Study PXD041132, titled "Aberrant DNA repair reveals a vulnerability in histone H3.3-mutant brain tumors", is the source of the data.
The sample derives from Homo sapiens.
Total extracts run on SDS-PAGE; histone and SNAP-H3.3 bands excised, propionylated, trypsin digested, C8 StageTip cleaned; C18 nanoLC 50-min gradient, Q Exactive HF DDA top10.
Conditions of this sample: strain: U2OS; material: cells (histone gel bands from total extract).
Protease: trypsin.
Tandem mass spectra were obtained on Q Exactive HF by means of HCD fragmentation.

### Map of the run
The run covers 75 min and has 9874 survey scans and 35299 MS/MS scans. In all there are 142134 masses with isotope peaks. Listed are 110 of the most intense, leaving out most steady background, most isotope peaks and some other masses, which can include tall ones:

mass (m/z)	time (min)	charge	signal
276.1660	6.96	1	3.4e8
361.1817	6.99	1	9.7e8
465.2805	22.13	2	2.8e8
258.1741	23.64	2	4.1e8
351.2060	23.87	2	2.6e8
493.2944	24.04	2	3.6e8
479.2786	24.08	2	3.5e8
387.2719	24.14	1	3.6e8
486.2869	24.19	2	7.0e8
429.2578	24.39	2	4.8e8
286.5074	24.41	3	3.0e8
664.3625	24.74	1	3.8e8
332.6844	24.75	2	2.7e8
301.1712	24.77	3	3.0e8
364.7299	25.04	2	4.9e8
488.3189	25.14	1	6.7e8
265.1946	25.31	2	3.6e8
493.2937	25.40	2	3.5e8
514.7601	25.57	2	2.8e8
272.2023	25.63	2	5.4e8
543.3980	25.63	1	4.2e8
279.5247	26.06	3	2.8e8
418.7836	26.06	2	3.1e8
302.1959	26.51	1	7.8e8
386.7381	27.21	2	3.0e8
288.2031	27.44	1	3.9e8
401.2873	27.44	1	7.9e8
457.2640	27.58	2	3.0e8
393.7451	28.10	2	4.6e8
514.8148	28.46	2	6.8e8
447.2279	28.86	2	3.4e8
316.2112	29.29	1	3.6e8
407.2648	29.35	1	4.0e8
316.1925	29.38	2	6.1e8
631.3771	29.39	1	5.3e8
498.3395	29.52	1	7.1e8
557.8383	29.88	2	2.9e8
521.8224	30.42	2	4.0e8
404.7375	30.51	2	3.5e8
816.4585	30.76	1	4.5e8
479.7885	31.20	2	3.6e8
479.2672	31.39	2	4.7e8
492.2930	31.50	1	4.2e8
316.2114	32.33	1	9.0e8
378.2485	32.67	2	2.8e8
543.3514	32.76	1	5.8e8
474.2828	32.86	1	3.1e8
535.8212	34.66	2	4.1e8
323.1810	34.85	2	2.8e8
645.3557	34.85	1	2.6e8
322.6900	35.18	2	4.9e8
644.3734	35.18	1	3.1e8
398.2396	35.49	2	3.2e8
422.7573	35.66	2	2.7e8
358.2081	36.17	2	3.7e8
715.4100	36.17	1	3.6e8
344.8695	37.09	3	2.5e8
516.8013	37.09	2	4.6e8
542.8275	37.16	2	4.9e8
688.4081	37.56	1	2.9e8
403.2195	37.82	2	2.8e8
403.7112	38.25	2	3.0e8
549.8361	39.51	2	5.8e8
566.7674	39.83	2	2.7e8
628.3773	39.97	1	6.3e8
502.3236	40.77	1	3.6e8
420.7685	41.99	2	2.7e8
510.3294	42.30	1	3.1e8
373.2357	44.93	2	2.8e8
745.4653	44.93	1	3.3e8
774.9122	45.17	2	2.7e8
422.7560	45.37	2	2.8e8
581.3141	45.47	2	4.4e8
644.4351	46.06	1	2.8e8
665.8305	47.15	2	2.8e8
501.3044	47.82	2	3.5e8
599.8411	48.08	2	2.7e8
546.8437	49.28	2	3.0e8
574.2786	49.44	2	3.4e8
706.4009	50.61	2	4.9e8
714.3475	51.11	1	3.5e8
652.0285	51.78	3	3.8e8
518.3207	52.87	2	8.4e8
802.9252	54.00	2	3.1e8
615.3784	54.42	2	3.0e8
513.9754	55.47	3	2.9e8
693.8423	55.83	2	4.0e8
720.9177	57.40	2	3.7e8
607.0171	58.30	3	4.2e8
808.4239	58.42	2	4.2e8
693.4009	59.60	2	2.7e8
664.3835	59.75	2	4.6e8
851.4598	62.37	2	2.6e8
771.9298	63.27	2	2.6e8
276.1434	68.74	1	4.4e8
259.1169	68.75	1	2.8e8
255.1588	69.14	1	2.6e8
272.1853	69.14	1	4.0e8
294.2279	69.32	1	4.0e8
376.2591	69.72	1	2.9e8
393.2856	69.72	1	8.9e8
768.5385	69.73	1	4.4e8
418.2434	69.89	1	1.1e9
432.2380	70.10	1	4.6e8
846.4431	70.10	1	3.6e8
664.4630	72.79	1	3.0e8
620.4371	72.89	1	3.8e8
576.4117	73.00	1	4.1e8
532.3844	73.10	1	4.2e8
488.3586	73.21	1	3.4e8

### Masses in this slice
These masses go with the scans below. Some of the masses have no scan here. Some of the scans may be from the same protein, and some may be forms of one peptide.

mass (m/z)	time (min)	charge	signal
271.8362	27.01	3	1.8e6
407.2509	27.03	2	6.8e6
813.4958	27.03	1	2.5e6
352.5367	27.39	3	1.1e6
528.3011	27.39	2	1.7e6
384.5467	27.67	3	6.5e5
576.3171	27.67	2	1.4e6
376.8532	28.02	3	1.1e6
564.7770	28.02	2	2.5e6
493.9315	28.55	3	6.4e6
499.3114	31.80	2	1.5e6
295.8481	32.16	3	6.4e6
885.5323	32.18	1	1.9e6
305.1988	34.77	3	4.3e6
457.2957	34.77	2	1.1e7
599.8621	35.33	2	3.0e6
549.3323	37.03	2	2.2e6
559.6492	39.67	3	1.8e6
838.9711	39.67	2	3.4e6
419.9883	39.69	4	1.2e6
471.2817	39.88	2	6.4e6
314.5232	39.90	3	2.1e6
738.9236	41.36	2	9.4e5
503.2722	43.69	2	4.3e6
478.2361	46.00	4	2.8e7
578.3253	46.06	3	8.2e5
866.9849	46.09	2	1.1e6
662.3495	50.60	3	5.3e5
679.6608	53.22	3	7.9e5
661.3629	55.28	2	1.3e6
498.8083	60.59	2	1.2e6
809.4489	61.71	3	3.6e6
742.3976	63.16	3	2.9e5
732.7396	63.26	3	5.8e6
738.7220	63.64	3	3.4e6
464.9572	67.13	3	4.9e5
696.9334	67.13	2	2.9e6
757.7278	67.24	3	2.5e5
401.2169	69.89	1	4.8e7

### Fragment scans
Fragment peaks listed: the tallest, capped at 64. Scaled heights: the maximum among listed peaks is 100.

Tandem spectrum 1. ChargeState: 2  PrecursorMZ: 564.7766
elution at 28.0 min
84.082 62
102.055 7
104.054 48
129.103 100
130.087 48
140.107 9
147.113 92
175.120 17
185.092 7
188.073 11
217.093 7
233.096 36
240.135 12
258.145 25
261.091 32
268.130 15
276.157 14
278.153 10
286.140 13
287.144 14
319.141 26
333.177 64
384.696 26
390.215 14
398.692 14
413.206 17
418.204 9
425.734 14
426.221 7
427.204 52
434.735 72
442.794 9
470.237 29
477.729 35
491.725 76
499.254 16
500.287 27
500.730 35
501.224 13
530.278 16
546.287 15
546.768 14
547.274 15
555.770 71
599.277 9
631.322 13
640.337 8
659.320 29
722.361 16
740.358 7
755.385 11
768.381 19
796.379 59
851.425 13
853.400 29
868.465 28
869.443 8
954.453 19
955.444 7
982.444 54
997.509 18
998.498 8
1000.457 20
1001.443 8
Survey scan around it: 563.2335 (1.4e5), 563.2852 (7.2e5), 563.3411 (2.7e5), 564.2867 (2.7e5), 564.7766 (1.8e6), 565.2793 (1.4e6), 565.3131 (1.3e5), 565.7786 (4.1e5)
Fragment ions: 84.082: immonium K-NH3, 102.055: immonium E, 104.054: immonium M, 129.103: y1-H2O, 130.087: y1-NH3, 147.113: y1, 233.096: a2, 258.145: y2-H2O, 261.091: b2, 276.157: y2, 333.177: y3, 398.692: b6(2+), 425.734: y7-H2O(2+), 426.221: y7-NH3(2+), 427.204: b7(2+), 434.735: y7(2+), 470.237: y4, 491.725: b8(2+), 499.254: y8(2+), 530.278: b4, 555.770: precursor-H2O(2+), 599.277: y5, 631.322: a5, 659.320: b5, 755.385: y6, 768.381: a6, 796.379: b6, 853.400: b7, 868.465: y7, 954.453: a8, 982.444: b8, 997.509: y8
Interpretation: MELREHGEK (confidence 0.99)
Source protein: Probable ATP-dependent RNA helicase DDX47 (DDX47, Q9H0S4)

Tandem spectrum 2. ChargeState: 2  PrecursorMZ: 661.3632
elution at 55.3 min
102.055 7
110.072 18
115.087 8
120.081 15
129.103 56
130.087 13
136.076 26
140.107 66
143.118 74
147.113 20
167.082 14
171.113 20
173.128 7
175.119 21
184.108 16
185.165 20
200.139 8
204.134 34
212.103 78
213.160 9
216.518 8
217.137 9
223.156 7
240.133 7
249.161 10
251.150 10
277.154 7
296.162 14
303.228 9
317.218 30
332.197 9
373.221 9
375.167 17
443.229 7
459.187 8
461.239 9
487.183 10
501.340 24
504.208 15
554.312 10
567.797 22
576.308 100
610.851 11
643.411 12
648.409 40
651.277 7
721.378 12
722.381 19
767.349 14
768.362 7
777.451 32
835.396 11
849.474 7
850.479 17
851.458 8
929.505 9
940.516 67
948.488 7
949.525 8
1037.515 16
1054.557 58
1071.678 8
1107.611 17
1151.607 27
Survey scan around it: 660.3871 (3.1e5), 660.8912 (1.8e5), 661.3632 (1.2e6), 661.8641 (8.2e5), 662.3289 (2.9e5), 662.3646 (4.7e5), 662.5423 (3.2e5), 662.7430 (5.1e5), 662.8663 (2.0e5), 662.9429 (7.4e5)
Fragment ions: 102.055: immonium E, 120.081: immonium F, 129.103: y1-H2O, 130.087: y1-NH3, 136.076: immonium Y, 143.118: a2, 147.113: y1, 171.113: b2, 184.108: int(PN-CO), 204.134: y2, 212.103: int(PN), 317.218: y3, 332.197: int(FK[Propionyl]), 375.167: int(PNY), 443.229: int(EFK[Propionyl]-H2O), 461.239: int(EFK[Propionyl]), 501.340: y4, 504.208: int(PNYE), 567.797: y9-NH3(2+), 576.308: y9(2+), 648.409: y5, 651.277: int(PNYEF), 777.451: y6, 835.396: int(PNYEFK[Propionyl]), 940.516: y7, 1054.557: y8, 1151.607: y9
Interpretation: GIPNYEFK[Propionyl]LGK (confidence 0.90)
Source protein: Ubiquitin recognition factor in ER-associated degradation protein 1 (UFD1, Q92890)

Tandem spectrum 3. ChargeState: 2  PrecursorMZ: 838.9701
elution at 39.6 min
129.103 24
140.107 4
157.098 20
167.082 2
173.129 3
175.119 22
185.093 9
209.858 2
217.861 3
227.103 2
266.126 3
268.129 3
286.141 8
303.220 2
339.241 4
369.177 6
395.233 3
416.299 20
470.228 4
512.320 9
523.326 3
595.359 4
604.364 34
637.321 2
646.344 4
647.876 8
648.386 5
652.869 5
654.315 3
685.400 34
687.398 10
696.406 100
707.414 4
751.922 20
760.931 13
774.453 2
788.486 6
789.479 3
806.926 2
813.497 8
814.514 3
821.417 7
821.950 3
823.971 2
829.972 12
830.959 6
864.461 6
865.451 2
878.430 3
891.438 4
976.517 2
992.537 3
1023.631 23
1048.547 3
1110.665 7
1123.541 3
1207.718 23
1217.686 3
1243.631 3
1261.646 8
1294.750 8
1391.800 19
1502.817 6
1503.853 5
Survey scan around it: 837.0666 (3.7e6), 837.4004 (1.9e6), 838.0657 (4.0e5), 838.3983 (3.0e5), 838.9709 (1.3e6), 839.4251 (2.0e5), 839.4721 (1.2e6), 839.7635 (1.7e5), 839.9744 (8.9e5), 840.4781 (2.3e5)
Fragment ions: 129.103: a2, 157.098: b2, 167.082: int(PS-H2O), 175.119: y1, 185.093: int(PS), 227.103: int(EP), 268.129: b3-H2O, 286.141: b3, 339.241: int(PIK), 369.177: int(PSPS), 395.233: int(PSPI), 416.299: y3, 470.228: b5, 512.320: y9(2+), 523.326: int(PSPIK), 595.359: y11-H2O(2+), 604.364: y11(2+), 647.876: y12(2+), 654.315: b7, 685.400: y6, 687.398: y13-H2O(2+), 696.406: y13(2+), 751.922: b15(2+), 760.931: y14(2+), 813.497: y7, 829.972: precursor-H2O(2+), 992.537: b10, 1023.631: y9, 1110.665: y10, 1207.718: y11, 1243.631: b13-H2O, 1261.646: b13, 1294.750: y12, 1391.800: y13, 1502.817: b15
Interpretation: GVEPSPSPIKPGDIKR (confidence 0.99)
Source protein: Ubiquitin recognition factor in ER-associated degradation protein 1 (UFD1, Q92890)

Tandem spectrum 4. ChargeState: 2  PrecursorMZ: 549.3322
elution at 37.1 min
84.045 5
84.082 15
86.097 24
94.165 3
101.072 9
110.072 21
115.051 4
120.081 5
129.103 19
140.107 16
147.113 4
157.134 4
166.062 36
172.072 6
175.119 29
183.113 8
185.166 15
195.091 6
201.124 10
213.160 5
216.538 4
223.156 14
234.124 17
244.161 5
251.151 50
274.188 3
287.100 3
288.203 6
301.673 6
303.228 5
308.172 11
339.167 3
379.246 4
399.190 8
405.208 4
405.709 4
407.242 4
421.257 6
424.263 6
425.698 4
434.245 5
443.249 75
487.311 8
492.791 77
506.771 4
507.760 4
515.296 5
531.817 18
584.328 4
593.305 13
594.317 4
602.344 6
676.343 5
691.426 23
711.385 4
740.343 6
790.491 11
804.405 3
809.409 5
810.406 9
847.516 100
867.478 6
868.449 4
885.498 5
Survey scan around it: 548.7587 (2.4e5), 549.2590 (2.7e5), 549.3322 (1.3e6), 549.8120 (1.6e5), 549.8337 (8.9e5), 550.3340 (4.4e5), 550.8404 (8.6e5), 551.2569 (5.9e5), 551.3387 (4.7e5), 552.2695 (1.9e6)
Fragment ions: 84.082: immonium K-NH3, 86.097: immonium L/I, 110.072: immonium H, 120.081: immonium F, 175.119: y1, 223.156: a2, 251.151: b2, 308.172: b3, 379.246: a4, 407.242: b4, 424.263: y7(2+), 492.791: y8(2+), 691.426: y5, 790.491: y6, 847.516: y7
Interpretation: IHGVGFK[Propionyl]KR (confidence 0.50); else IHGVGFKK[Propionyl]R (confidence 0.40)
Source protein: Large ribosomal subunit protein eL31 (RPL31, P62899)

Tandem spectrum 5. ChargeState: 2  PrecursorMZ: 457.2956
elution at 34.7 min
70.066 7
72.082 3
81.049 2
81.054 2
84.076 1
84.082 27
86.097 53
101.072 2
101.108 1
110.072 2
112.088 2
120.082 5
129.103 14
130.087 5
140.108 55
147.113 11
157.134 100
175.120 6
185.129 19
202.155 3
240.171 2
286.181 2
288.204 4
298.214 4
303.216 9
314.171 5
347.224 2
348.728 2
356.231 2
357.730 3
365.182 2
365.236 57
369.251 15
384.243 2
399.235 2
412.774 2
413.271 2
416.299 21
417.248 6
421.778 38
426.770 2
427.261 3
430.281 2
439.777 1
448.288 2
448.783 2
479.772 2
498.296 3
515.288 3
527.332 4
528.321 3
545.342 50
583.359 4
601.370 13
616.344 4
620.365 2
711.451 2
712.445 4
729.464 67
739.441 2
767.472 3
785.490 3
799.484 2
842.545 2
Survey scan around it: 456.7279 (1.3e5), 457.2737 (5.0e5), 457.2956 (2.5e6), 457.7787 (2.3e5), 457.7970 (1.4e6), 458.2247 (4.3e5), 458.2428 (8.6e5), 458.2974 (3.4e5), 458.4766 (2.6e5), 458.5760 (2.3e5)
Fragment ions: 84.082: immonium K-NH3, 86.097: immonium L/I, 101.108: immonium K, 112.088: immonium R-NH3, 129.103: y1-H2O, 130.087: y1-NH3, 147.113: y1, 157.134: a2, 185.129: b2, 298.214: int(LK[Propionyl]), 303.216: y2, 314.171: int(K[Propionyl]E), 356.231: y5-H2O(2+), 365.236: y5(2+), 369.251: b3, 384.243: b6(2+), 399.235: int(EIR), 412.774: y6-H2O(2+), 416.299: y3, 421.778: y6(2+), 448.288: precursor-H2O(2+), 448.783: precursor-NH3(2+), 498.296: b4, 527.332: y4-H2O, 528.321: y4-NH3, 545.342: y4, 583.359: int(K[Propionyl]EIR), 711.451: y5-H2O, 729.464: y5, 767.472: b6, 842.545: y6
Interpretation: ALK[Propionyl]EIRK (confidence 0.90)
Source protein: Large ribosomal subunit protein eL31 (RPL31, P62899)

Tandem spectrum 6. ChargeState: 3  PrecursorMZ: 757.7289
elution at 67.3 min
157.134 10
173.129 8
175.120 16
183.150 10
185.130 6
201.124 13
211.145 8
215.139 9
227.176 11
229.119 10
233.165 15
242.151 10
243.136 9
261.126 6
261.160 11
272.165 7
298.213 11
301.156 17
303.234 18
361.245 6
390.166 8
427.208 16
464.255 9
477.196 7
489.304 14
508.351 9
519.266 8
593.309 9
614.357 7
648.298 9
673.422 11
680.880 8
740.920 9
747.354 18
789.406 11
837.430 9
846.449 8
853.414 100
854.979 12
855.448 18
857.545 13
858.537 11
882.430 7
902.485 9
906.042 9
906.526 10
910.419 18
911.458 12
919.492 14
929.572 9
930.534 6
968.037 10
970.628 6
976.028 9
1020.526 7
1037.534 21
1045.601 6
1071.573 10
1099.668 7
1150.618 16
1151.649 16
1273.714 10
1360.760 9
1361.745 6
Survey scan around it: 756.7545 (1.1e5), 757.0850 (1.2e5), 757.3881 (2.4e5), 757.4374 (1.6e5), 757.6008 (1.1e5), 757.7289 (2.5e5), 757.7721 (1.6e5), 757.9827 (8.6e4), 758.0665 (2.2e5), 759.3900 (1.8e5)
Fragment ions: 233.165: a2, 261.126: y2-NH3, 261.160: b2, 390.166: int(PYE), 427.208: y7(2+), 464.255: y4, 477.196: int(PYES), 508.351: int(PLLK[Propionyl]), 519.266: y8(2+), 680.880: y11(2+), 747.354: b6, 853.414: y7, 882.430: a7, 910.419: b7, 1037.534: y8, 1150.618: y9, 1360.760: y11
Interpretation: FLEEEVYPLLK[Propionyl]PYESVMK at M+1 (confidence 0.40)
Source protein: Adenylosuccinate lyase (ADSL, P30566), if the peptide is right

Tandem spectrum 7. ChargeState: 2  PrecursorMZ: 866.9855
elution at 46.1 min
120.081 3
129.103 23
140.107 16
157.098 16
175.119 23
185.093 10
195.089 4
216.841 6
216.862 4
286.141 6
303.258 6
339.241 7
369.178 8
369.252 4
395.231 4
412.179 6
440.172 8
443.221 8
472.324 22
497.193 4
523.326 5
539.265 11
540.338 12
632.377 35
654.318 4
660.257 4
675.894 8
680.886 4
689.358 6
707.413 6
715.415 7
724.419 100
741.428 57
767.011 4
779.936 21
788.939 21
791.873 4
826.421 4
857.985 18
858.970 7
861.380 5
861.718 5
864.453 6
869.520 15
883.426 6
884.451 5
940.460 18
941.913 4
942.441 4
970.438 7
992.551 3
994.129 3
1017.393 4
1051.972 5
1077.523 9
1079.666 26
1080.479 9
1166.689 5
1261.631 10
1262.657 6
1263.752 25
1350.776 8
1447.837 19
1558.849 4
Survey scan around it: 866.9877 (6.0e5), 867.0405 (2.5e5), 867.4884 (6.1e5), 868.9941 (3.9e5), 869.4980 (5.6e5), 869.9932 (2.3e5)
Relative to scan 3, the neutral mass is about 56.03 Da heavier. Recurring here: scan 3's b2, b3, b7, b10, b13 and y1. Moved by the same mass, divided by the ion's charge: scan 3's b15 to 1558.849, b15(2+) to 779.936, y3 to 472.324, y6 to 741.428, y7 to 869.520.
Fragment ions: 129.103: a2, 157.098: b2, 175.119: y1, 185.093: int(PS), 286.141: b3, 339.241: int(PIK), 369.178: int(PSPS), 395.231: int(PSPI), 472.324: y3, 523.326: int(PSPIK), 540.338: y9(2+), 632.377: y11(2+), 654.318: b7, 675.894: y12(2+), 715.415: y13-H2O(2+), 724.419: y13(2+), 741.428: y6, 779.936: b15(2+), 788.939: y14(2+), 857.985: precursor-H2O(2+), 864.453: b9, 869.520: y7, 992.551: b10, 1079.666: y9, 1166.689: y10, 1261.631: b13, 1263.752: y11, 1350.776: y12, 1447.837: y13, 1558.849: b15
Interpretation: GVEPSPSPIKPGDIK[Propionyl]R (confidence 0.85)
Source protein: Ubiquitin recognition factor in ER-associated degradation protein 1 (UFD1, Q92890)

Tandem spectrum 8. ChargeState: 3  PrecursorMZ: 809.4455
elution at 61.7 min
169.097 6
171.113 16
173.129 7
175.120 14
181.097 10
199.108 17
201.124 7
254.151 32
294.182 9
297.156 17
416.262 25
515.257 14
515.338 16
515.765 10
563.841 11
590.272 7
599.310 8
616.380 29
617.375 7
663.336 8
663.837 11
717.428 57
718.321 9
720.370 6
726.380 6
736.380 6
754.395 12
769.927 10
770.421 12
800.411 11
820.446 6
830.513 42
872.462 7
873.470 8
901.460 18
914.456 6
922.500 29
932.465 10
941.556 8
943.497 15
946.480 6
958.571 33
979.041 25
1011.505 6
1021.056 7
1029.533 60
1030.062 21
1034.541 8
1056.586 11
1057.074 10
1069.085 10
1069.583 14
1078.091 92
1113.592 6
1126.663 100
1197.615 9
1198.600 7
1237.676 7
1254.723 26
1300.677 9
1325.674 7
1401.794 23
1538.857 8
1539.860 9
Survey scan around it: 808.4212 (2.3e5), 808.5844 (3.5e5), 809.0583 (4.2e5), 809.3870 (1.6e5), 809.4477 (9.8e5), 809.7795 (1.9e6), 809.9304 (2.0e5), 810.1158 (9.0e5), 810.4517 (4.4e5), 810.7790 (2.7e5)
Fragment ions: 169.097: int(PA), 171.113: int(LG), 173.129: int(SL-CO), 175.120: y1, 181.097: int(PT-H2O), 199.108: int(PT), 201.124: int(SL), 254.151: b3-H2O, 297.156: int(QPA), 416.262: y3, 515.338: y4, 563.841: y10(2+), 616.380: y5, 717.428: y6, 726.380: b14-NH3(2+), 769.927: y13(2+), 820.446: y14(2+), 830.513: y7, 922.500: y16(2+), 958.571: y8, 979.041: y17(2+), 1021.056: y18-NH3(2+), 1034.541: b20(2+), 1069.085: y19-H2O(2+), 1069.583: y19-NH3(2+), 1078.091: y19(2+), 1126.663: y10, 1254.723: y11, 1300.677: b12, 1401.794: y12, 1538.857: y13, 1539.860: y13+i
Interpretation: ASLPTLGFTHFQPAQLTTVGK[Propionyl]R (confidence 0.90)
Source protein: Adenylosuccinate lyase (ADSL, P30566)

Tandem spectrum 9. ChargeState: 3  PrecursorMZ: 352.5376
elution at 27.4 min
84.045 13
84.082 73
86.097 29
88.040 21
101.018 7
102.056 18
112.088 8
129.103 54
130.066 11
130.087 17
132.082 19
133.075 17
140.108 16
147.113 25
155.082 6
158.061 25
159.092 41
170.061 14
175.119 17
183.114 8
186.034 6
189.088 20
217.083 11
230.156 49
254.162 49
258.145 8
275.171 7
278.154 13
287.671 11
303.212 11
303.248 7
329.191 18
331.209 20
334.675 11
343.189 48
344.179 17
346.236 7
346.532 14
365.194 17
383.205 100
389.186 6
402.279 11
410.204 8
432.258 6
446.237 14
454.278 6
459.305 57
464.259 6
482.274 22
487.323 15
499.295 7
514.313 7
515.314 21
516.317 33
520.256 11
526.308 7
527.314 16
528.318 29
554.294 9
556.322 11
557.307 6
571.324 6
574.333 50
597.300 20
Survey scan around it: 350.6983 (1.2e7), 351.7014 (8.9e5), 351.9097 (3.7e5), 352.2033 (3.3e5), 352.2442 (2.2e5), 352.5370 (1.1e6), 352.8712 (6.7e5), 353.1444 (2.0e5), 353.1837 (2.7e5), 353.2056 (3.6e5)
Fragment ions: 84.045: immonium E-H2O, 84.082: immonium K-NH3, 88.040: immonium D, 102.056: immonium E, 112.088: immonium R-NH3, 129.103: y1-H2O, 130.087: y1-NH3, 147.113: y1, 230.156: y4(2+), 254.162: b2, 287.671: y5(2+), 303.212: y2, 346.532: precursor-H2O(3+), 365.194: b3-H2O, 383.205: b3, 402.279: y3, 454.278: a4, 459.305: y4, 464.259: b4-H2O, 482.274: b4, 556.322: y5-H2O, 557.307: y5-NH3, 574.333: y5, 597.300: b5
Interpretation: RPEVDGVRK (confidence 0.99)
Source protein: Putative hydrolase DDAH2 (DDAH2, O95865)

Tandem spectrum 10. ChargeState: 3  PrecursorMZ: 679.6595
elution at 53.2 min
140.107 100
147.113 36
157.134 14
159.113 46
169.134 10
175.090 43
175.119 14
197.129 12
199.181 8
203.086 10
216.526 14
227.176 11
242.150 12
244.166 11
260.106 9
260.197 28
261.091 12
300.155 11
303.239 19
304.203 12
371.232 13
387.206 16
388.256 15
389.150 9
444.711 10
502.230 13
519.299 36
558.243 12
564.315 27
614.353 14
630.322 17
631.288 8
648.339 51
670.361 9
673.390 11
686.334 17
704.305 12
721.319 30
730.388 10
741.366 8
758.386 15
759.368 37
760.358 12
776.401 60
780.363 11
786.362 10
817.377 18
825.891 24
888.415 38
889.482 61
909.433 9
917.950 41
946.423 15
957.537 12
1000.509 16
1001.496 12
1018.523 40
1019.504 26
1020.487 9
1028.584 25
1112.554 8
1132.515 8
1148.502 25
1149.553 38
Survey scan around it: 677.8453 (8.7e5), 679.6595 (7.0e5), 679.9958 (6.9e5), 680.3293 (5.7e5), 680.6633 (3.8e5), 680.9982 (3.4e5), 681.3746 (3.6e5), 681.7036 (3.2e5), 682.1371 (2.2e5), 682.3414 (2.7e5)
Fragment ions: 147.113: y1, 175.090: a2, 203.086: b2, 242.150: int(LQ), 260.106: int(MQ), 260.197: y2, 261.091: int(ME), 300.155: int(K[Propionyl]D), 371.232: y3-NH3, 387.206: b3, 388.256: y3, 389.150: int(QEM), 444.711: b7(2+), 502.230: b4, 519.299: y4, 558.243: int(K[Propionyl]DEE), 630.322: y5-H2O, 648.339: y5, 758.386: y6-H2O, 759.368: y6-NH3, 776.401: y6, 817.377: y13-NH3(2+), 825.891: y13(2+), 888.415: b7, 889.482: y7, 909.433: y14-NH3(2+), 917.950: y14(2+), 1000.509: y8-H2O, 1001.496: y8-NH3, 1018.523: y8, 1148.502: b9
Interpretation: AMK[Propionyl]DEEKMELQEMQLK (confidence 0.35); else AMK[Propionyl]DEEKMEIQEMQLK (confidence 0.35); else AMKDEEK[Propionyl]MELQEMQLK (confidence 0.20)
Source protein: Tropomyosin alpha-4 chain (TPM4, P67936) (or a close relative)

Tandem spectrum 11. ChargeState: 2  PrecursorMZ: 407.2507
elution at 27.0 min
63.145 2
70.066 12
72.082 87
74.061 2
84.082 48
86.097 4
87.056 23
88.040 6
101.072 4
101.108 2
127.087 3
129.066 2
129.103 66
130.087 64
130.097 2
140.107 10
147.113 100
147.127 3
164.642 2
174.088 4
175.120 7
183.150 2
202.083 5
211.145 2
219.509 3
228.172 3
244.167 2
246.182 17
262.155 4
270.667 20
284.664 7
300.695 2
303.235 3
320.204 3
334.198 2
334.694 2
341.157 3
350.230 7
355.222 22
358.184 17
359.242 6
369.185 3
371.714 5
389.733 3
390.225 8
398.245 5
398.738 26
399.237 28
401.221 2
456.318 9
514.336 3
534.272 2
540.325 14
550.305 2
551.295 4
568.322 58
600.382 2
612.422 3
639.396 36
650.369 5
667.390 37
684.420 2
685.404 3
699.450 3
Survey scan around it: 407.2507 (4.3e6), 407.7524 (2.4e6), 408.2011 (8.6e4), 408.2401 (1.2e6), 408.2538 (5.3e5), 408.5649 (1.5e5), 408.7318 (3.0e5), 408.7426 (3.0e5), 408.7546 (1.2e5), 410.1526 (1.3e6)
Fragment ions: 70.066: immonium P, 72.082: immonium V, 84.082: immonium K-NH3, 86.097: immonium L/I, 87.056: a1, 101.108: immonium K, 129.103: y1-H2O, 130.087: y1-NH3, 147.113: y1, 174.088: a2, 183.150: int(PL-CO), 202.083: b2, 211.145: int(PL), 228.172: y2-H2O, 246.182: y2, 284.664: b5(2+), 334.198: b6(2+), 341.157: b3-NH3, 350.230: y6(2+), 358.184: b3, 398.245: precursor-H2O(2+), 398.738: precursor-NH3(2+), 456.318: y4, 540.325: a5, 550.305: b5-H2O, 551.295: b5-NH3, 568.322: b5, 612.422: y5, 639.396: a6, 650.369: b6-NH3, 667.390: b6, 699.450: y6
Interpretation: NSRPLVK (confidence 0.98)
Source protein: Ubiquitin recognition factor in ER-associated degradation protein 1 (UFD1, Q92890)

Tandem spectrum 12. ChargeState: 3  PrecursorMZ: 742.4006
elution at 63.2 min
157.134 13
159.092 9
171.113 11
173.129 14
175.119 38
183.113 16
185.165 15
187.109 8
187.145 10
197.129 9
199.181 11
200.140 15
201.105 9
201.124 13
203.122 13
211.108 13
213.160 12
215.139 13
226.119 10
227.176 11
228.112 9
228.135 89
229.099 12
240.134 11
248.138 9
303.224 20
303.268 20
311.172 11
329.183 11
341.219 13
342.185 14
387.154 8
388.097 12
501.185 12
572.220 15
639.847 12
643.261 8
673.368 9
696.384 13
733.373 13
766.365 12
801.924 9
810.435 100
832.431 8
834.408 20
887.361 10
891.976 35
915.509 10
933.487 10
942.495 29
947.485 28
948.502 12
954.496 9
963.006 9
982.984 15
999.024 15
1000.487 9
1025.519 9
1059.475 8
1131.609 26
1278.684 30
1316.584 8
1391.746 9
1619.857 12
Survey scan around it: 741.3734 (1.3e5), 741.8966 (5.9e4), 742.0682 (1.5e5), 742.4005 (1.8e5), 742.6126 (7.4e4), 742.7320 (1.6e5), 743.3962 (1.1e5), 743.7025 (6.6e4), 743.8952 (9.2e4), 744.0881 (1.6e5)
Fragment ions: 175.119: y1, 187.145: int(IT-CO), 197.129: int(IT-H2O), 200.140: a2, 201.105: int(PM-CO), 211.108: b2-NH3, 215.139: int(IT), 228.135: b2, 229.099: int(PM), 311.172: int(NIT-H2O), 329.183: int(NIT), 341.219: b3, 342.185: int(PML), 639.847: y10(2+), 696.384: y11(2+), 733.373: y6, 801.924: y13-NH3(2+), 810.435: y13(2+), 834.408: y7, 891.976: y14(2+), 915.509: b15-H2O(2+), 933.487: y15-H2O(2+), 942.495: y15(2+), 947.485: y8, 999.024: y16(2+), 1025.519: b17(2+), 1131.609: y9, 1278.684: y10, 1391.746: y11, 1619.857: y13
Interpretation: LNITYPMLFK[Propionyl]LTNKNSDR at M+1 (confidence 0.90)
Source protein: Ubiquitin recognition factor in ER-associated degradation protein 1 (UFD1, Q92890)

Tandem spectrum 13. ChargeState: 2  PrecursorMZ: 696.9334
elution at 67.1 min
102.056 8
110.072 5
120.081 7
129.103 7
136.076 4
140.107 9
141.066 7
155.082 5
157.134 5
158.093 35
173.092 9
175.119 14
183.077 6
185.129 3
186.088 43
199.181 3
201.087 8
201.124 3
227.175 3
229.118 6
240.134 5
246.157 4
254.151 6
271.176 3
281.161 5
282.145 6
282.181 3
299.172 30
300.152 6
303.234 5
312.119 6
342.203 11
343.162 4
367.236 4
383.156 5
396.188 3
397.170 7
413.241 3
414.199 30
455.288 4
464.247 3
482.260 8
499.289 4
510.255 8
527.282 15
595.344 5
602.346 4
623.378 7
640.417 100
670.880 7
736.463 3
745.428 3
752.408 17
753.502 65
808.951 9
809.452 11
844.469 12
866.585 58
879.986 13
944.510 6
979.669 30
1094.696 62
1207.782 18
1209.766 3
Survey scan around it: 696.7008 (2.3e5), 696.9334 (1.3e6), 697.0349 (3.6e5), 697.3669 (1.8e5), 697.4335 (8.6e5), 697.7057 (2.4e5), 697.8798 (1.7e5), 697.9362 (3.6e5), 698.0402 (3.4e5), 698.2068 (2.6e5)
Fragment ions: 157.134: int(AL-CO), 158.093: a2, 175.119: y1, 185.129: int(AL), 186.088: b2, 199.181: int(LL-CO), 201.124: int(LD-CO), 227.175: int(LL), 229.118: int(LD), 246.157: y2, 271.176: a3, 281.161: b3-H2O, 282.145: b3-NH3, 282.181: int(PK[Propionyl]), 299.172: b3, 342.203: int(LDL), 396.188: b4-H2O, 397.170: b4-NH3, 413.241: int(ALDL), 414.199: b4, 455.288: int(LDLL), 499.289: a5, 510.255: b5-NH3, 527.282: b5, 640.417: y5, 753.502: y6, 866.585: y7, 979.669: y8, 1094.696: y9, 1207.782: y10
Interpretation: NALDLLLPK[Propionyl]LAR (confidence 0.90)
Source protein: Adenylosuccinate lyase (ADSL, P30566)

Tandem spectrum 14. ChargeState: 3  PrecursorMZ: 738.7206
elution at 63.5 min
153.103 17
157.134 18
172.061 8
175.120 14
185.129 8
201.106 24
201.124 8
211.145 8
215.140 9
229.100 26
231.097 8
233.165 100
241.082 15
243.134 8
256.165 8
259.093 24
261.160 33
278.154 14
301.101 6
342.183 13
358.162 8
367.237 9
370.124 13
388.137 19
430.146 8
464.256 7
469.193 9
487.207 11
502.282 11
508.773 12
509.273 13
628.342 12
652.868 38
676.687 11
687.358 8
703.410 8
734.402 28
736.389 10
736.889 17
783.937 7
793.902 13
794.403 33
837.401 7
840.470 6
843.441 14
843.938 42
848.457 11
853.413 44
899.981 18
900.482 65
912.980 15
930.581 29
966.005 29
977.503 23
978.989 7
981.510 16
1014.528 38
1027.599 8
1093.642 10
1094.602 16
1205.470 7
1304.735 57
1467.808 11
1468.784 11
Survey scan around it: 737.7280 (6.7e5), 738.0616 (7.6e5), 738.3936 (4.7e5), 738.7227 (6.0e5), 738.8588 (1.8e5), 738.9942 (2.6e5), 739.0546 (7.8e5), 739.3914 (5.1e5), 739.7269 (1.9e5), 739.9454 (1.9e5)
Fragment ions: 233.165: a2, 261.160: b2, 278.154: y2, 358.162: int(EEV), 370.124: int(EEE-H2O), 388.137: int(EEE), 464.256: y4, 487.207: int(EEEV), 652.868: y11(2+), 734.402: y12(2+), 783.937: y13(2+), 848.457: y14(2+), 853.413: y7, 912.980: y15(2+), 977.503: y16(2+), 981.510: y8, 1094.602: y9, 1304.735: y11, 1467.808: y12
Interpretation: FLEEEVYPLLKPYESVMK (confidence 0.99)
Source protein: Adenylosuccinate lyase (ADSL, P30566)

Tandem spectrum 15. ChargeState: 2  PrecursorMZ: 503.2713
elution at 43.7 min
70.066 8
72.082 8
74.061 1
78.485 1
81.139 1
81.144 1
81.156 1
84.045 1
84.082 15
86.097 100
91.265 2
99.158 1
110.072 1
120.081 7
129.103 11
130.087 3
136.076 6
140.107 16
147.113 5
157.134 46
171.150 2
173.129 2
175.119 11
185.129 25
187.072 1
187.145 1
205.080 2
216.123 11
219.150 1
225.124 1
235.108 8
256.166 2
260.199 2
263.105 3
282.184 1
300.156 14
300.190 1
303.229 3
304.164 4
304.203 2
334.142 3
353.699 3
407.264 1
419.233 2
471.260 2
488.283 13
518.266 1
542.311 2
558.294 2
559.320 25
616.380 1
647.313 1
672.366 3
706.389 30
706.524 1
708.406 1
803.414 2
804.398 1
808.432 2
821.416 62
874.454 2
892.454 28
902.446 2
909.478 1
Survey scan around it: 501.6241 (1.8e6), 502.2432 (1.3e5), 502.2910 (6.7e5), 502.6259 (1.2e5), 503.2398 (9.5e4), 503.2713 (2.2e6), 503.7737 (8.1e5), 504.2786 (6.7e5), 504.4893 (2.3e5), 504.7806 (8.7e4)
Fragment ions: 84.045: immonium E-H2O, 86.097: immonium L/I, 120.081: immonium F, 157.134: a2, 175.119: y1, 185.129: b2, 187.072: int(AD), 235.108: int(DF-CO), 256.166: int(AK[Propionyl]), 263.105: int(DF), 300.156: b3, 304.164: y2, 334.142: int(ADF), 353.699: y5(2+), 471.260: y3-NH3, 488.283: y3, 518.266: b5, 559.320: y4, 706.389: y5, 821.416: y6, 892.454: y7
Interpretation: LADFAK[Propionyl]ER (confidence 0.90)
Source protein: Adenylosuccinate lyase (ADSL, P30566)

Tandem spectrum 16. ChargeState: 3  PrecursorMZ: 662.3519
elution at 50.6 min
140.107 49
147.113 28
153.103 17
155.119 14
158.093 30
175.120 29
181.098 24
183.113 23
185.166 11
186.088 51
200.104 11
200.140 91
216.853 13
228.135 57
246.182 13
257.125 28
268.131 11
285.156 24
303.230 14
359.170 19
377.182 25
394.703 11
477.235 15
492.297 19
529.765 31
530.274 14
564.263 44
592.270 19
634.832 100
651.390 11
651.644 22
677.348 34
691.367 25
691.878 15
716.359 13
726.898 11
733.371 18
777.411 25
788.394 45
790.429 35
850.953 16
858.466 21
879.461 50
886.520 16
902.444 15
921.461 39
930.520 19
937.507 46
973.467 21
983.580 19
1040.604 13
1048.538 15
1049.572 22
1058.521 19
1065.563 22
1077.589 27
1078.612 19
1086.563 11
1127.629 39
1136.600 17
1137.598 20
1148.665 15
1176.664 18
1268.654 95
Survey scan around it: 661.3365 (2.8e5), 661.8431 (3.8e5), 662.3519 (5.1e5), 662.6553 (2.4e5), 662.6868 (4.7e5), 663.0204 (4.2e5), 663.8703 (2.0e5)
Fragment ions: 158.093: y1-NH3, 175.120: y1, 200.140: a2, 228.135: b2, 268.131: b3-NH3, 285.156: b3, 377.182: int(GFTA), 529.765: y9(2+), 634.832: y11(2+), 691.367: y12(2+), 726.898: y13(2+), 777.411: y14(2+), 850.953: y15(2+), 879.461: y16(2+), 921.461: y8, 1058.521: y9, 1268.654: y11
Interpretation: NLGFTAIPLHGQMSQSKR (confidence 0.99)
Source protein: Probable ATP-dependent RNA helicase DDX47 (DDX47, Q9H0S4)

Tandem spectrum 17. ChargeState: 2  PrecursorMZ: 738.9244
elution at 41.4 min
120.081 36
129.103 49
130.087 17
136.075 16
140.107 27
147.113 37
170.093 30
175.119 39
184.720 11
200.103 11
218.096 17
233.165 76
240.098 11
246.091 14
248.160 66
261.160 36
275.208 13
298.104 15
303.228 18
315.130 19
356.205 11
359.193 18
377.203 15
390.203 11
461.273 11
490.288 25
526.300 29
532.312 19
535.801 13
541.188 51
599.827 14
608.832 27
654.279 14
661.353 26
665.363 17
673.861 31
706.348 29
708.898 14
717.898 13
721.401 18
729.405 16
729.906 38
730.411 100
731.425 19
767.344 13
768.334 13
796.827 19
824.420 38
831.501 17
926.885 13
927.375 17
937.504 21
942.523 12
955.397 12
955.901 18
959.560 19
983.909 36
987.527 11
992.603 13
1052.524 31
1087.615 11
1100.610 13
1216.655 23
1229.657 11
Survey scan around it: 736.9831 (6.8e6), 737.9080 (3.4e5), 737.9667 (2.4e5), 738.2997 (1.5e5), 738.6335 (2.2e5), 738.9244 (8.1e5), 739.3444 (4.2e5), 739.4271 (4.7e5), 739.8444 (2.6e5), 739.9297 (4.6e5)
Fragment ions: 175.119: y1, 200.103: b2, 356.205: b3, 729.906: precursor-H2O(2+), 730.411: precursor-NH3(2+), 987.527: b10-H2O, 992.603: y9
Interpretation: AQREHGVLGGK[Propionyl]LR (confidence 0.30)
Source protein: Putative hydrolase DDAH2 (DDAH2, O95865), if the peptide is right

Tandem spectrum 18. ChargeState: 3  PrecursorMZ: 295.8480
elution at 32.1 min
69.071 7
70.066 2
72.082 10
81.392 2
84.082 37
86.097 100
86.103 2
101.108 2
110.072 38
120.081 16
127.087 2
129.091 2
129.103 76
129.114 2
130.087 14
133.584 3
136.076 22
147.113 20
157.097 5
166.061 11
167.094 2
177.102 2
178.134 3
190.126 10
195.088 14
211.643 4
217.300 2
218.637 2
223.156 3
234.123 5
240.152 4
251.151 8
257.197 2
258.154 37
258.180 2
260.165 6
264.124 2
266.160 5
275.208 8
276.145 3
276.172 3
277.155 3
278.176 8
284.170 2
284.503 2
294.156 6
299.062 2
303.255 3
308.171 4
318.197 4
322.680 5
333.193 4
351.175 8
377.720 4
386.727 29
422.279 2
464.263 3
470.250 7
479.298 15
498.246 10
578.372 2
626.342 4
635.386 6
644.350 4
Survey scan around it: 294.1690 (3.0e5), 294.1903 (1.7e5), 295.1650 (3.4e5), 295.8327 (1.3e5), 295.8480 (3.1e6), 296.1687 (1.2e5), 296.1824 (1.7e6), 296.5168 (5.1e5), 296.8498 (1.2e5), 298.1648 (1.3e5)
Fragment ions: 72.082: immonium V, 84.082: immonium K-NH3, 86.097: immonium L/I, 101.108: immonium K, 110.072: immonium H, 120.081: immonium F, 129.103: y1-H2O, 130.087: y1-NH3, 147.113: y1, 157.097: int(GV), 167.094: int(HG-CO), 195.088: int(HG), 211.643: y3(2+), 223.156: a2, 240.152: y4(2+), 251.151: b2, 257.197: y2-H2O, 258.154: y7(3+), 258.180: y2-NH3, 275.208: y2, 276.172: int(FK), 294.156: int(HGV), 308.171: b3, 318.197: y6(2+), 333.193: int(GFK), 351.175: int(HGVG), 386.727: y7(2+), 422.279: y3, 464.263: b5, 479.298: y4, 578.372: y5, 635.386: y6
Interpretation: IHGVGFKK (confidence 0.99)
Source protein: Large ribosomal subunit protein eL31 (RPL31, P62899)

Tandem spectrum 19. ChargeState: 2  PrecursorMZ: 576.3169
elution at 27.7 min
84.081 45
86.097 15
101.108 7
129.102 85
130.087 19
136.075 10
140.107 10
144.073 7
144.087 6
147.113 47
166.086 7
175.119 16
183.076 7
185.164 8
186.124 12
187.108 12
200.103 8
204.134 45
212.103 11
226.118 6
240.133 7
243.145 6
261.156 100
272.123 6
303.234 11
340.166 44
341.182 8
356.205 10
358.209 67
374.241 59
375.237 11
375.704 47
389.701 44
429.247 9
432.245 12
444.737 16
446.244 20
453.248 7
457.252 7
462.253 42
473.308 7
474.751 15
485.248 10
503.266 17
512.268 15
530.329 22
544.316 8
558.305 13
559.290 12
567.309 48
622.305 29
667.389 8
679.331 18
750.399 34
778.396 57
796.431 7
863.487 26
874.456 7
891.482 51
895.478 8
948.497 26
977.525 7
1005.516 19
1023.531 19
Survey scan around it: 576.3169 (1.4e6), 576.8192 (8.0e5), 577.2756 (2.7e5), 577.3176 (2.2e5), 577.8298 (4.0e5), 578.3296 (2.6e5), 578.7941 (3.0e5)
Fragment ions: 84.081: immonium K-NH3, 86.097: immonium L/I, 101.108: immonium K, 129.102: y1-H2O, 130.087: y1-NH3, 147.113: y1, 183.076: b2-NH3, 186.124: y2-H2O, 187.108: y2-NH3, 200.103: b2, 204.134: y2, 243.145: y3-H2O, 261.156: y3, 340.166: b6(2+), 356.205: b3, 374.241: y4, 389.701: b7(2+), 446.244: b8(2+), 457.252: a4, 473.308: y5, 474.751: b9(2+), 485.248: b4, 503.266: b10(2+), 530.329: y6, 567.309: precursor-H2O(2+), 622.305: b5, 667.389: y7, 679.331: b6, 750.399: a7, 778.396: b7, 796.431: y8, 863.487: a8, 874.456: b8-NH3, 891.482: b8, 948.497: b9, 977.525: a10, 1005.516: b10
Interpretation: AQREHGVLGGK (confidence 0.99)
Source protein: Putative hydrolase DDAH2 (DDAH2, O95865)

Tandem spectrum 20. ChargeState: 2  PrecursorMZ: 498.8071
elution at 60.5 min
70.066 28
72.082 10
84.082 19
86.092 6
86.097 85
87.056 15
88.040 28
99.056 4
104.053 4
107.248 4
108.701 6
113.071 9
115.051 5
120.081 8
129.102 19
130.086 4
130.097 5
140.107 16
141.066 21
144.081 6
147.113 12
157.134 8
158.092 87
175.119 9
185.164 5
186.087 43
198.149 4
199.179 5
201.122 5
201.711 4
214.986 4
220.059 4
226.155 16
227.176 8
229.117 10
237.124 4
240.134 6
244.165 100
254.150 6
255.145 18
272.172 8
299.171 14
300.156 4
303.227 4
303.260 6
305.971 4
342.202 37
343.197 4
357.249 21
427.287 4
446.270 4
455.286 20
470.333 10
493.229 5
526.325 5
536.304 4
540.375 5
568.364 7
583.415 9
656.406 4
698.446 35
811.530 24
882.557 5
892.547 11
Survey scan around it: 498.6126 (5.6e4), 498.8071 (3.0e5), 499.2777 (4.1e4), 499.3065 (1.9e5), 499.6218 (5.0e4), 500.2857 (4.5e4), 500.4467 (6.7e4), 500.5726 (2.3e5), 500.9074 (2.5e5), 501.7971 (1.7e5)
Against scan 13, this peptide measures about 396.25 Da lighter. Recurring here: that scan's b2 and b3. Moved by the same mass: scan 13's y5 to 244.165 (y2 here), y6 to 357.249 (y3 here), y7 to 470.333 (y4 here), y8 to 583.415 (y5 here), y9 to 698.446 (y6 here).
Fragment ions: 70.066: immonium P, 84.082: immonium K-NH3, 86.097: immonium L/I, 87.056: a1, 88.040: immonium D, 129.102: y1-H2O, 130.086: y1-NH3, 147.113: y1, 158.092: a2, 186.087: b2, 199.179: int(LL-CO), 201.122: int(LD-CO), 226.155: y2-H2O, 227.176: int(LL), 229.117: int(LD), 244.165: y2, 299.171: b3, 300.156: int(ALD), 342.202: int(LDL), 357.249: y3, 455.286: int(LDLL), 470.333: y4, 583.415: y5, 698.446: y6, 811.530: y7, 882.557: y8
Interpretation: NALDLLLPK (confidence 0.99)
Source protein: Adenylosuccinate lyase (ADSL, P30566)

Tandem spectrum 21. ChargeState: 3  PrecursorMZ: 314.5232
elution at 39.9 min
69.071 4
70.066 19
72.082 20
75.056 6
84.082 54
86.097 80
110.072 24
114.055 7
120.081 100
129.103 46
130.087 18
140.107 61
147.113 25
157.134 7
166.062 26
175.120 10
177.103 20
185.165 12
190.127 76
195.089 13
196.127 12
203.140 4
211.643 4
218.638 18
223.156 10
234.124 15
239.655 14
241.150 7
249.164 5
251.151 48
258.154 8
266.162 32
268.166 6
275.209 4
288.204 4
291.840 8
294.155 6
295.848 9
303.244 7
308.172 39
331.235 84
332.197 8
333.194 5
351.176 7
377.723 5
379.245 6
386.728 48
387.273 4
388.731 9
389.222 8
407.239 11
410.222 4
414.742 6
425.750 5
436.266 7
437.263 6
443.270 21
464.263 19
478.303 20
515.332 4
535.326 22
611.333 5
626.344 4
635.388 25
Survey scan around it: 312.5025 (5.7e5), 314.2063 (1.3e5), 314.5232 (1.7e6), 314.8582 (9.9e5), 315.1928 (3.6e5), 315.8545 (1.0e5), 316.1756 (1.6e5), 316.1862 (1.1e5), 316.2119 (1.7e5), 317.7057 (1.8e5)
Against scan 18, this peptide measures about 56.03 Da heavier. The peaks in common include that scan's b2, b3, b5 and y1. Moved by the same mass, divided by the ion's charge: that scan's y2 to 331.235, y3 to 478.303, y3(2+) to 239.655, y4 to 535.326, y4(2+) to 268.166.
Fragment ions: 72.082: immonium V, 84.082: immonium K-NH3, 86.097: immonium L/I, 110.072: immonium H, 120.081: immonium F, 129.103: y1-H2O, 130.087: y1-NH3, 147.113: y1, 195.089: int(HG), 223.156: a2, 239.655: y3(2+), 251.151: b2, 268.166: y4(2+), 294.155: int(HGV), 308.172: b3, 331.235: y2, 332.197: int(FK[Propionyl]), 351.176: int(HGVG), 379.245: a4, 389.222: b7-H2O(2+), 407.239: b4, 414.742: y7(2+), 436.266: a5, 464.263: b5, 478.303: y3, 535.326: y4, 611.333: b6
Interpretation: IHGVGFK[Propionyl]K (confidence 0.90)
Source protein: Large ribosomal subunit protein eL31 (RPL31, P62899)

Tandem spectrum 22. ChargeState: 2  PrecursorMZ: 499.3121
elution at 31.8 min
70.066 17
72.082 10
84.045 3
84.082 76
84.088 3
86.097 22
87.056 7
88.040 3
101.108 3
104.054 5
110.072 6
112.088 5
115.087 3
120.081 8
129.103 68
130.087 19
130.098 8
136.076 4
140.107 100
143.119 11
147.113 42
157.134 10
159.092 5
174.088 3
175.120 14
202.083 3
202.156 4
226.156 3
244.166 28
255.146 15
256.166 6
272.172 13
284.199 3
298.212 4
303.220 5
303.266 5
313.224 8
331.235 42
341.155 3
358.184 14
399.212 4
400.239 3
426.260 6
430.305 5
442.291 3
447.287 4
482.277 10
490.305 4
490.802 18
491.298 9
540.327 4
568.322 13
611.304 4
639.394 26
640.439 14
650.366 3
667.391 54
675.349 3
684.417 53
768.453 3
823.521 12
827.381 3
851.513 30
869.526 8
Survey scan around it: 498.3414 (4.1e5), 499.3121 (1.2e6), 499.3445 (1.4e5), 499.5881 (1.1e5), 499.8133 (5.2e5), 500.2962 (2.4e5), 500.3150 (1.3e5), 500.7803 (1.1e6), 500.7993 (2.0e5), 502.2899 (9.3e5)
Against scan 11, the neutral mass is about 184.12 Da heavier. Shared peaks include that scan's b2, b3, b5, b6 and y1. Moved by the same mass, divided by the ion's charge: scan 11's b6(2+) to 426.260 (b7(2+) here), y2 to 430.305 (y3 here), y4 to 640.439 (y5 here), y6(2+) to 442.291 (y7(2+) here).
Fragment ions: 70.066: immonium P, 72.082: immonium V, 84.082: immonium K-NH3, 86.097: immonium L/I, 87.056: a1, 101.108: immonium K, 112.088: immonium R-NH3, 129.103: y1-H2O, 130.087: y1-NH3, 147.113: y1, 174.088: a2, 202.083: b2, 313.224: y2-H2O, 331.235: y2, 341.155: b3-NH3, 358.184: b3, 426.260: b7(2+), 430.305: y3, 442.291: y7(2+), 490.305: precursor-H2O(2+), 490.802: precursor-NH3(2+), 540.327: a5, 568.322: b5, 639.394: a6, 640.439: y5, 650.366: b6-NH3, 667.391: b6, 823.521: a7, 851.513: b7
Interpretation: NSRPLVK[Propionyl]K (confidence 0.90)
Source protein: Ubiquitin recognition factor in ER-associated degradation protein 1 (UFD1, Q92890)

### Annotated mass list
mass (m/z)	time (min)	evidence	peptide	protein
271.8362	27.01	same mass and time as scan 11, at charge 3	NSRPLVK	UFD1
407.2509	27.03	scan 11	NSRPLVK	UFD1
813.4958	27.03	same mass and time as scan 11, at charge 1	NSRPLVK	UFD1
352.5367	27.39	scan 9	RPEVDGVRK	DDAH2
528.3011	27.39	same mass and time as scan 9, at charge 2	RPEVDGVRK	DDAH2
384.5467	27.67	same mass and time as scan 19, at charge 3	AQREHGVLGGK	DDAH2
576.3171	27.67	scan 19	AQREHGVLGGK	DDAH2
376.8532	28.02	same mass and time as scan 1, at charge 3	MELREHGEK	DDX47
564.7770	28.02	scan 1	MELREHGEK	DDX47
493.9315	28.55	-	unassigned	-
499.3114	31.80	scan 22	NSRPLVK[Propionyl]K	UFD1
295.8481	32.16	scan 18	IHGVGFKK	RPL31
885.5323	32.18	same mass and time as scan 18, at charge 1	IHGVGFKK	RPL31
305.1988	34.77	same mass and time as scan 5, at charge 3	ALK[Propionyl]EIRK	RPL31
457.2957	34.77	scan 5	ALK[Propionyl]EIRK	RPL31
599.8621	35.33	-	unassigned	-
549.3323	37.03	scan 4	IHGVGFK[Propionyl]KR (site uncertain)	RPL31
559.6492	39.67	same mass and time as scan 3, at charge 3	GVEPSPSPIKPGDIKR	UFD1
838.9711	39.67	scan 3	GVEPSPSPIKPGDIKR	UFD1
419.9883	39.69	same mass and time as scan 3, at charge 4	GVEPSPSPIKPGDIKR	UFD1
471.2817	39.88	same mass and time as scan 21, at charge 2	IHGVGFK[Propionyl]K	RPL31
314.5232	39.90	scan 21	IHGVGFK[Propionyl]K	RPL31
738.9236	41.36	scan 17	AQREHGVLGGK[Propionyl]LR (only a guess)	DDAH2, if the peptide is right
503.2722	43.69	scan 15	LADFAK[Propionyl]ER	ADSL
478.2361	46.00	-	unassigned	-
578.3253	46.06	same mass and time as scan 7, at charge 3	GVEPSPSPIKPGDIK[Propionyl]R	UFD1
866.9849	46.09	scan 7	GVEPSPSPIKPGDIK[Propionyl]R	UFD1
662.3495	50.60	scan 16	NLGFTAIPLHGQMSQSKR	DDX47
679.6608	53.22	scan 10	AMK[Propionyl]DEEKMELQEMQLK (site uncertain)	TPM4 (or a close relative)
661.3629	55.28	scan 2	GIPNYEFK[Propionyl]LGK	UFD1
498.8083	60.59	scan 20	NALDLLLPK	ADSL
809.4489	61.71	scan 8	ASLPTLGFTHFQPAQLTTVGK[Propionyl]R	ADSL
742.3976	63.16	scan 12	LNITYPMLFK[Propionyl]LTNKNSDR at M+1	UFD1
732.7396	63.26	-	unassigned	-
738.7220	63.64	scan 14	FLEEEVYPLLKPYESVMK	ADSL
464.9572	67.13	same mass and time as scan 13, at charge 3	NALDLLLPK[Propionyl]LAR	ADSL
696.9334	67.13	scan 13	NALDLLLPK[Propionyl]LAR	ADSL
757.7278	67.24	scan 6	FLEEEVYPLLK[Propionyl]PYESVMK at M+1 (only a guess)	ADSL, if the peptide is right
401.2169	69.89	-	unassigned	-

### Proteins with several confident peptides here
- Scans 1 and 16: 2 peptides of Probable ATP-dependent RNA helicase DDX47 (DDX47, Q9H0S4). These scans cover residues 285-302 and 412-420 of its 455 residues.
- Scans 2, 3, 7, 11, 12 and 22: 5 peptides of Ubiquitin recognition factor in ER-associated degradation protein 1 (UFD1, Q92890). These scans cover residues 59-76, 241-267 and 273-280 of its 307 residues.
- Scans 4, 5, 18 and 21: 3 peptides of Large ribosomal subunit protein eL31 (RPL31, P62899). These scans cover residues 33-41 and 45-51 of its 125 residues.
- Scans 8, 13, 14, 15 and 20: 5 peptides of Adenylosuccinate lyase (ADSL, P30566). These scans cover residues 126-137, 142-171 and 460-477 of its 484 residues. Scan 6 may belong here too.
- Scans 9 and 19: 2 peptides of Putative hydrolase DDAH2 (DDAH2, O95865). These scans cover residues 41-51 and 97-105 of its 285 residues. Scan 17 may belong here too.